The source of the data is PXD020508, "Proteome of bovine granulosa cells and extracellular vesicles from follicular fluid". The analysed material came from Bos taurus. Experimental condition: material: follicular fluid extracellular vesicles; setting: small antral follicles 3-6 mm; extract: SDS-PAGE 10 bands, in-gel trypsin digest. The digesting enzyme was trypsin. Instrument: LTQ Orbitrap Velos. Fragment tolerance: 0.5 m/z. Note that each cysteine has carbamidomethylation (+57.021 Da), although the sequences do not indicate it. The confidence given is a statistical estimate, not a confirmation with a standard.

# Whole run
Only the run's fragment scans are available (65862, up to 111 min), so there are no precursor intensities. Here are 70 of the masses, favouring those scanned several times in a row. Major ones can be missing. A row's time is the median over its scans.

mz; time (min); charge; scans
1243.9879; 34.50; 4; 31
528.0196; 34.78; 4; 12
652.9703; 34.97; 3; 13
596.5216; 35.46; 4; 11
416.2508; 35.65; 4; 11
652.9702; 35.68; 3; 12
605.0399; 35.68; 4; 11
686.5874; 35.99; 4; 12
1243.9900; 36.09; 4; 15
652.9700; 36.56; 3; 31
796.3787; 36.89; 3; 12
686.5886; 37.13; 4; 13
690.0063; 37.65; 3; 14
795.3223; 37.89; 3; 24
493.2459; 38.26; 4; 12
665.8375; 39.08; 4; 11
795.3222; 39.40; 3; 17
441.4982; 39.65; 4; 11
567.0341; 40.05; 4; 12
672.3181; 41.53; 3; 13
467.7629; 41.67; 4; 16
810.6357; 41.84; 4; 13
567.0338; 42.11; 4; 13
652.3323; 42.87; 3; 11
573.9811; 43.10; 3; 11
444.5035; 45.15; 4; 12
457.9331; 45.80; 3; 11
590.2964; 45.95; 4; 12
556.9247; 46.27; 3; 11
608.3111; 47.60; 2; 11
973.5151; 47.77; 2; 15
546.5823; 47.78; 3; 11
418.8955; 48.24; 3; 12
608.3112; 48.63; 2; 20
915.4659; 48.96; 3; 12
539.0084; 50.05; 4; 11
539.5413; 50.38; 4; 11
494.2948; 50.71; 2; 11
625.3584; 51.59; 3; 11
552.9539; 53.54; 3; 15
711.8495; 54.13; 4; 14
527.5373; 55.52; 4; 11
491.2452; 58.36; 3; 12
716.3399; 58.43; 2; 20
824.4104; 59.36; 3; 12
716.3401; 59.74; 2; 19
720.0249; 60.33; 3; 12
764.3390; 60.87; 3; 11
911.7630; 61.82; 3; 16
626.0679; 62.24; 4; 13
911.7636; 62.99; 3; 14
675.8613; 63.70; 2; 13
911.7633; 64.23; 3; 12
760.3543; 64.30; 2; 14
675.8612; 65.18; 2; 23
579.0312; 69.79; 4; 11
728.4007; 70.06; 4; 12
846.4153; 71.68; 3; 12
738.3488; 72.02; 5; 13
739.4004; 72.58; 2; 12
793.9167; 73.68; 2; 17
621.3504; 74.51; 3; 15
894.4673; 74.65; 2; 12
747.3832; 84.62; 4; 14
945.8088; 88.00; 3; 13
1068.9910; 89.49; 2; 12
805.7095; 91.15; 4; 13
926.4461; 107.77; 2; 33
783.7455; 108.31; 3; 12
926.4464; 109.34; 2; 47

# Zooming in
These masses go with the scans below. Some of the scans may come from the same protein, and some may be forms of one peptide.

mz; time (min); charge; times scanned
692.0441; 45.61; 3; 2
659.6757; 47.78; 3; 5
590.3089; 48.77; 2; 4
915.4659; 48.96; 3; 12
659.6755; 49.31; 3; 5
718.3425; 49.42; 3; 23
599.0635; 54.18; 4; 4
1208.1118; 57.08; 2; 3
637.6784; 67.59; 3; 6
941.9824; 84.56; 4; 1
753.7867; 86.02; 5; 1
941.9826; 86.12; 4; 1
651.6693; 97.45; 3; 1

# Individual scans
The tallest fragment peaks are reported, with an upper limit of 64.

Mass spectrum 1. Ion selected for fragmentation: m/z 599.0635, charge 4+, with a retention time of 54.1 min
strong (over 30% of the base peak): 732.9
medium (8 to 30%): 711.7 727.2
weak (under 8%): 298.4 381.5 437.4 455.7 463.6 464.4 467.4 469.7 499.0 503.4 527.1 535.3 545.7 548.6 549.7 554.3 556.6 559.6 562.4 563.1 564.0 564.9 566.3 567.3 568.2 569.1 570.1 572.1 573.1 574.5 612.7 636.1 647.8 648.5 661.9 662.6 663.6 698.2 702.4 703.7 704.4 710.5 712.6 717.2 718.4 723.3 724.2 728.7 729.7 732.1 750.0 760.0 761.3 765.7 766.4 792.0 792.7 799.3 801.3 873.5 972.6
Ranked matches:
#1 VVSYRVPHNAAVQVYDYREK | very high
Annotation:
mz,ion
710.5,y5
636.1,y10++
704.4,b6
562.4,b10++
711.7,b13++

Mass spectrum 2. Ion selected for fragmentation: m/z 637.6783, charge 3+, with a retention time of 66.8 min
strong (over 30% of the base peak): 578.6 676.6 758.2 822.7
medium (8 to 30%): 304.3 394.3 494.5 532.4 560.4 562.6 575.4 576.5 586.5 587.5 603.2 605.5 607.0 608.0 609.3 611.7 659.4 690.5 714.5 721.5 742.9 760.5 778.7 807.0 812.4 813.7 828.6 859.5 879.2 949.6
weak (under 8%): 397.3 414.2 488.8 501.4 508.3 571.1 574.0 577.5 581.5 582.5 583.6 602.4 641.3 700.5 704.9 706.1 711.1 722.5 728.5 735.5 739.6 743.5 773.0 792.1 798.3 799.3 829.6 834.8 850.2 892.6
Ranked matches:
#1 GPLEYVPPAKVEVVEER | very high
Annotation:
mz,ion
304.3,y2
532.4,y4
760.5,y6
859.5,y7
494.5,y8++
578.6,y10++
676.6,y12++
758.2,y13++
822.7,y14++
879.2,y15++
397.3,b4
560.4,b5
659.4,b6
576.5,b11++
690.5,b13++
813.7,y14-H2O++

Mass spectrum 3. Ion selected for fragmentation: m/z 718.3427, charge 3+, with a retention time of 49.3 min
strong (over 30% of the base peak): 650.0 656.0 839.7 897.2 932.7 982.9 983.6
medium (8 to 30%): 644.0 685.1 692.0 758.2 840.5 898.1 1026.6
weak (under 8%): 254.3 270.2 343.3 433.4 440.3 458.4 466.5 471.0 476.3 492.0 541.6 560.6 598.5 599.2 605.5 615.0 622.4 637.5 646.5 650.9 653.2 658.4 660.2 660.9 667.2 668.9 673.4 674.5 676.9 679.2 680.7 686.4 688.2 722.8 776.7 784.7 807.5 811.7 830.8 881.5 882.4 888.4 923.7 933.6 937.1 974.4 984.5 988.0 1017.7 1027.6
Ranked matches:
#1 TSTADYASFKVTGENDKYR | very high
Annotation:
mz,ion
466.5,y3
881.5,y7
541.6,y9++
605.5,y10++
758.2,y13++
839.7,y14++
897.2,y15++
932.7,y16++
656.0,y17+++
1026.6,y18++
685.1,y18+++
476.3,b5
343.3,b4-H2O
982.9,y17++ or y8
882.4,y7 M+1

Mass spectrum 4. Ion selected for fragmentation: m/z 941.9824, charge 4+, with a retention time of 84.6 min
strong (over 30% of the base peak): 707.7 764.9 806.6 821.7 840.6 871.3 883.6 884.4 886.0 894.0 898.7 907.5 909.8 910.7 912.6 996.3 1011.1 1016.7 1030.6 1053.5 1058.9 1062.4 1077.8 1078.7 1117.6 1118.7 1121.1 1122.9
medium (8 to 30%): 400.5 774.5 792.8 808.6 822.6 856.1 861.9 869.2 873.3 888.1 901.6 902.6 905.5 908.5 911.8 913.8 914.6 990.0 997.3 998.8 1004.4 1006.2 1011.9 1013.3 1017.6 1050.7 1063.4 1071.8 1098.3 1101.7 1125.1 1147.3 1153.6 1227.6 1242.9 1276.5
Ranked matches:
#1 [Acetyl]-SM[Oxidation]EESIIRIPPYHYIHVLDQNSNVSRVEVGPK | high
Annotation:
mz,ion
400.5,y4
996.3,y18++
1227.6,y21++
1276.5,y22++
883.6,y23+++
1011.1,y26+++
1004.4,b8
1117.6,b9
806.6,b13++
888.1,b14++
1013.3,b16++
1062.4,b17++
1122.9,b28+++
1153.6,y11-H2O
764.9,y14++ or y20+++
871.3,y16++ or y8
1077.8,y19++ or y28+++
1118.7,b9 M+1

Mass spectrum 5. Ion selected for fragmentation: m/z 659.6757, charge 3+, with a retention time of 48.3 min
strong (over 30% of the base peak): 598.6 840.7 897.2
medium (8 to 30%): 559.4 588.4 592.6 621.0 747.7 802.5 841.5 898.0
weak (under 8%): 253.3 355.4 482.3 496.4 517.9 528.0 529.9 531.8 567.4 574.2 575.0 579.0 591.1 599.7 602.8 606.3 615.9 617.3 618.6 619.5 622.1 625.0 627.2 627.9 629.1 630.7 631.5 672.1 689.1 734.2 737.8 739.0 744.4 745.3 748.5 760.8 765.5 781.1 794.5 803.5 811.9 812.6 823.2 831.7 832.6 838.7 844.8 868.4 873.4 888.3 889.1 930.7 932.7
Ranked matches:
#1 LAIGEGQQHQLGGAKQAGDV | very high
Annotation:
mz,ion
617.3,y6
802.5,y9
747.7,y15++
840.7,y17++
897.2,y18++
598.6,y18+++
588.4,b11++
621.0,b19+++
803.5,y9 M+1

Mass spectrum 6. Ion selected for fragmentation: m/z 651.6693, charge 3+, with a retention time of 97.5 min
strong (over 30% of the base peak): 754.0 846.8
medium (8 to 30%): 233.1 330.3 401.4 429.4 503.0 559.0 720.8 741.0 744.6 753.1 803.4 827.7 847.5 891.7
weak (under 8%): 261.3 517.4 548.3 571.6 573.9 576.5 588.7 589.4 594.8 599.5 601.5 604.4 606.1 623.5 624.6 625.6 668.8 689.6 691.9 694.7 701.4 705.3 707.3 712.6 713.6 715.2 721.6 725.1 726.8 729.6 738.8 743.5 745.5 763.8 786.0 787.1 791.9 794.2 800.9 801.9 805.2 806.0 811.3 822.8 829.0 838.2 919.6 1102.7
Ranked matches:
#1 LFSVPDFVGDACKAIASR | very high
Annotation:
mz,ion
517.4,y5
705.3,y13++
754.0,y14++
503.0,y14+++
803.4,y15++
261.3,b2
233.1,a2
330.3,b6++ or b3-H2O
429.4,b4-H2O or y4-NH3
846.8,y16++ or b16++

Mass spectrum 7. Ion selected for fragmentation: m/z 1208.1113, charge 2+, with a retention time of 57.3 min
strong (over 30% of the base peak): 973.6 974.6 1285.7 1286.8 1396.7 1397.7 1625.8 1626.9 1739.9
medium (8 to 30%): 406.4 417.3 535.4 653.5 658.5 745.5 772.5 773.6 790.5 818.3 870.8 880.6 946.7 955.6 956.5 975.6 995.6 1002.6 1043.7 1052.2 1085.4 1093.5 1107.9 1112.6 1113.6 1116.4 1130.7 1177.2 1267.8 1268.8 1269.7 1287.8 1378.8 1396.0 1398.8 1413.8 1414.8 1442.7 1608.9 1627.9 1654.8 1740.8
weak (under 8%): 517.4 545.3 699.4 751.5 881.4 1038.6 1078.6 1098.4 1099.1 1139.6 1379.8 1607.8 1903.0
Ranked matches:
#1 AIQISYNPDQPSKPNNIESATK | very high
Annotation:
mz,ion
406.4,y4
535.4,y5
973.6,y9
1285.7,y12
1413.8,y13
1625.8,y15
1739.9,y16
870.8,y16++
1903.0,y17
995.6,y18++
1052.2,y19++
1116.4,y20++
790.5,b7
1002.6,b9
1130.7,b10
1442.7,b13
517.4,y5-H2O
955.6,y9-H2O
956.5,y9-NH3
1267.8,y12-H2O
1396.7,y13-NH3
1607.8,y15-H2O
1608.9,y15-NH3
658.5,b6-H2O
772.5,b7-H2O
1112.6,b10-H2O
1414.8,a13
974.6,y9 M+1
1268.8,y12-H2O M+1
1286.8,y12 M+1
1397.7,y13-NH3 M+1
1626.9,y15 M+1
1740.8,y16 M+1

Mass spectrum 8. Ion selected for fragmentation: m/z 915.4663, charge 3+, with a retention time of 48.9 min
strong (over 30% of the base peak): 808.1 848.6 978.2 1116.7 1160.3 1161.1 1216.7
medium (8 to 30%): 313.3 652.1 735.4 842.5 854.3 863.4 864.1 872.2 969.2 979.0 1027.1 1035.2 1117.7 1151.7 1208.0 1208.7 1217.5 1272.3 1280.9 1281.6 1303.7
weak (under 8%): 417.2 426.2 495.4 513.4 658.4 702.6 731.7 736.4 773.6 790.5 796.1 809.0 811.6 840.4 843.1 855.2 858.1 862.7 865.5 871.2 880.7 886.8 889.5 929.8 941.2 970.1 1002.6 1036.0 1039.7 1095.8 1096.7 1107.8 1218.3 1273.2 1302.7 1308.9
Against scan 7, the neutral mass is about 329.17 Da heavier. The peaks in common include that scan's b7 and b9. Moved by the same mass, divided by the ion's charge: scan 7's y4 to 735.4 (y7 here), y9 to 1302.7 (y12 here), y16++ to 1035.2 (y19++ here), y18++ to 1160.3 (y21++ here), y19++ to 1216.7 (y22++ here).
Ranked matches:
#1 AIQISYNPDQPSKPNNIESATKNSK | very high
Annotation:
mz,ion
735.4,y7
1302.7,y12
652.1,y12++
808.1,y15++
872.2,y16++
929.8,y17++
978.2,y18++
1035.2,y19++
1116.7,y20++
1160.3,y21++
1216.7,y22++
1280.9,y23++
854.3,y23+++
313.3,b3
426.2,b4
513.4,b5
790.5,b7
1002.6,b9
941.2,b17++
969.2,y18-H2O++
495.4,b5-H2O

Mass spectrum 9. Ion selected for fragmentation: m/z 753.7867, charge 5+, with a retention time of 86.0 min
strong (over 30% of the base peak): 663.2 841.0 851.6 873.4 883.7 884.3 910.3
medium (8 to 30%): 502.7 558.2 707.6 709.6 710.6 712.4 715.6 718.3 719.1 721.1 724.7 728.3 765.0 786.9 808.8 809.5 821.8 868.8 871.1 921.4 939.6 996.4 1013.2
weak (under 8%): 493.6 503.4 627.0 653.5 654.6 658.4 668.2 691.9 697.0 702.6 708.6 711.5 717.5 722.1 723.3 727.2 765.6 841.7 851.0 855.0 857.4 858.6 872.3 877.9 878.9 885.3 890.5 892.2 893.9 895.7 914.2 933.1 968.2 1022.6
Same neutral mass as scan 4, at another charge. Recurring here: that scan's b16++, y18++ and y23+++.
Ranked matches:
#1 [Acetyl]-SM[Oxidation]EESIIRIPPYHYIHVLDQNSNVSRVEVGPK | high
Annotation:
mz,ion
707.6,y13++
871.1,y16++
939.6,y17++
996.4,y18++
851.6,y22+++
883.7,y23+++
921.4,y24+++
502.7,b8++
1013.2,b16++

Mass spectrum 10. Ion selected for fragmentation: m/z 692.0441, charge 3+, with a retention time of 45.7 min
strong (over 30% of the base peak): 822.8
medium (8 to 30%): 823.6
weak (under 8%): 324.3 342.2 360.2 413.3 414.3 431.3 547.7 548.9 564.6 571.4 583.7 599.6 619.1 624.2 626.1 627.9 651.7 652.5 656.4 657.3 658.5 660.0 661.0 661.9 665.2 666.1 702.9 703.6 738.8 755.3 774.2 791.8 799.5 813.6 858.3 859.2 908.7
Ranked matches:
#1 [Acetyl]-SETAPAAPAAAPPAEKTPVKK | high
Annotation:
mz,ion
702.9,y14++
738.8,y15++
774.2,y16++
822.8,y17++
548.9,y17+++
858.3,y18++
908.7,y19++
431.3,b4

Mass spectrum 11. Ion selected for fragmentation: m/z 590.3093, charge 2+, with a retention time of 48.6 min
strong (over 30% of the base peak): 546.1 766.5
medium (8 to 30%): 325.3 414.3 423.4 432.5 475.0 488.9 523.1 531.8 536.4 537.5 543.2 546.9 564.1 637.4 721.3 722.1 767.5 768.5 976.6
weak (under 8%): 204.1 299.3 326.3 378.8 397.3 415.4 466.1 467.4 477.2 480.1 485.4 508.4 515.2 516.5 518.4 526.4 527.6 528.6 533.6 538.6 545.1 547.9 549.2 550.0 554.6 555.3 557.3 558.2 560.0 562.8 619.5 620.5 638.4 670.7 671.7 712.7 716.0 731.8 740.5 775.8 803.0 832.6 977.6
Ranked matches:
#1 REHLTEPLNA | very high
Annotation:
mz,ion
204.1,y2
414.3,y4
543.2,y5
536.4,b4
637.4,b5
766.5,b6
432.5,b7++
976.6,b8
488.9,b8++
546.1,b9++
299.3,y3-H2O
397.3,y4-NH3
526.4,y5-NH3
740.5,y7-NH3
518.4,b4-H2O
619.5,b5-H2O
508.4,a4
423.4,b3 or b7-H2O++
415.4,y4 M+1
638.4,b5 M+1
767.5,b6 M+1
977.6,b8 M+1

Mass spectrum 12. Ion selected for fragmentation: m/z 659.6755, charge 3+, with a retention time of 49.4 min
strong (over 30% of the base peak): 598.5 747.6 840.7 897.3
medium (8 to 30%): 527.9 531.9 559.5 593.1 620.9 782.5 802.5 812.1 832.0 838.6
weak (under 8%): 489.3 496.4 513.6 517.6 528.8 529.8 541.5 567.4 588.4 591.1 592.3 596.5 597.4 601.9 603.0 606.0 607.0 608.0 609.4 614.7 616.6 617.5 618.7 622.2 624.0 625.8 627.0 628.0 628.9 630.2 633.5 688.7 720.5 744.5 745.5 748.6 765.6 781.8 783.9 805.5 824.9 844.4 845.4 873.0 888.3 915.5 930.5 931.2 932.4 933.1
The same precursor as scan 5. Shared peaks include scan 5's b19+++, y9, y15++, y17++, y18++ and y18+++.
Ranked matches:
#1 LAIGEGQQHQLGGAKQAGDV | very high
Annotation:
mz,ion
489.3,y5
802.5,y9
915.5,y10
747.6,y15++
812.1,y16++
840.7,y17++
897.3,y18++
598.5,y18+++
531.9,b10++
620.9,b19+++

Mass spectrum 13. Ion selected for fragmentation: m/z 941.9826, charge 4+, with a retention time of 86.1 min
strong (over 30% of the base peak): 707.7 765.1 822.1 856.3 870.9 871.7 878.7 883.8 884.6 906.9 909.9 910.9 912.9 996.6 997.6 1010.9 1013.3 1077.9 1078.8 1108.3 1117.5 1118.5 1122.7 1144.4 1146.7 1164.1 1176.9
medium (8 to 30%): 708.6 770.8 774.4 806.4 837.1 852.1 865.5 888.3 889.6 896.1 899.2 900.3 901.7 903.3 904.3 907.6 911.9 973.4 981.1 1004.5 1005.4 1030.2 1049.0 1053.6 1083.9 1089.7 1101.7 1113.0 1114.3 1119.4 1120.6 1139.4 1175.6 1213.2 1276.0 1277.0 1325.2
The same precursor as scan 4, but 2 min later. Recurring here: scan 4's b8, b9, b13++, b16++, b28+++ and y22++.
Ranked matches:
#1 [Acetyl]-SM[Oxidation]EESIIRIPPYHYIHVLDQNSNVSRVEVGPK | very high
Annotation:
mz,ion
870.9,y16++
1276.0,y22++
973.4,y25+++
1004.5,b8
1117.5,b9
806.4,b13++
1013.3,b16++
1176.9,b19++
1122.7,b28+++
1077.9,y19++ or y28+++
1118.5,b9 M+1

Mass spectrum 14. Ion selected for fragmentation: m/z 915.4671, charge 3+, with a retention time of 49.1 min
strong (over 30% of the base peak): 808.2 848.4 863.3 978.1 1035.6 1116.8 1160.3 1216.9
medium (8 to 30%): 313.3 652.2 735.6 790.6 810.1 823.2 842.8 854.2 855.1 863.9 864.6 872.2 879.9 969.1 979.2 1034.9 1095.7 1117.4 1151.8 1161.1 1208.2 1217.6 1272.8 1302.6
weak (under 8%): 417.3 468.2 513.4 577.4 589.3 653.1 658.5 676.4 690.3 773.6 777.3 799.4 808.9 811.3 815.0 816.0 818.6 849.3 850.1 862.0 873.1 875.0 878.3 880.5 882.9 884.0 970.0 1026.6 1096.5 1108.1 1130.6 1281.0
The same precursor as scan 8 and at about the same time. Shared peaks include that scan's y15++, y16++, y18++, y20++, y21++, y22++, y23++ and y23+++.
Ranked matches:
#1 AIQISYNPDQPSKPNNIESATKNSK | very high
Annotation:
mz,ion
577.4,y5
735.6,y7
864.6,y8
1302.6,y12
652.2,y12++
808.2,y15++
872.2,y16++
978.1,y18++
1116.8,y20++
1160.3,y21++
1216.9,y22++
1281.0,y23++
854.2,y23+++
313.3,b3
513.4,b5
676.4,b6
790.6,b7
1130.6,b10
863.3,y16-H2O++
969.1,y18-H2O++
773.6,b7-NH3
818.6,b15-H2O++

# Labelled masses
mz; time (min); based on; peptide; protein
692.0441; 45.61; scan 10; [Acetyl]-SETAPAAPAAAPPAEKTPVKK; H1-2
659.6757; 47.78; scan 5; LAIGEGQQHQLGGAKQAGDV; FGG
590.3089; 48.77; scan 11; REHLTEPLNA; CMTM6
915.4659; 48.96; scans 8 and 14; AIQISYNPDQPSKPNNIESATKNSK; FGG
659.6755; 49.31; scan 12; LAIGEGQQHQLGGAKQAGDV; FGG
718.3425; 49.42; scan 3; TSTADYASFKVTGENDKYR; FGG
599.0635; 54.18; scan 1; VVSYRVPHNAAVQVYDYREK; MVP
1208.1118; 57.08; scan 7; AIQISYNPDQPSKPNNIESATK; FGG
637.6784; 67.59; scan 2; GPLEYVPPAKVEVVEER; MVP
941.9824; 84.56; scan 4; [Acetyl]-SM[Oxidation]EESIIRIPPYHYIHVLDQNSNVSRVEVGPK; MVP
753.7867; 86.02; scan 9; [Acetyl]-SM[Oxidation]EESIIRIPPYHYIHVLDQNSNVSRVEVGPK; MVP
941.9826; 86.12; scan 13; [Acetyl]-SM[Oxidation]EESIIRIPPYHYIHVLDQNSNVSRVEVGPK; MVP
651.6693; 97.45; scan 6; LFSVPDFVGDACKAIASR; MVP

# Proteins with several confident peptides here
- Scans 1, 2, 4, 6, 9 and 13: 4 peptides of Major vault protein (MVP, Q3SYU9). These scans cover residues 2-33, 361-377, 457-476 and 561-578 of its 890 residues.
- Scans 3, 5, 7, 8, 12 and 14: 4 peptides of Fibrinogen gamma chain (FGG, A0ABI0P1E8). These scans cover residues 87-111, 281-299 and 422-441 of its 441 residues.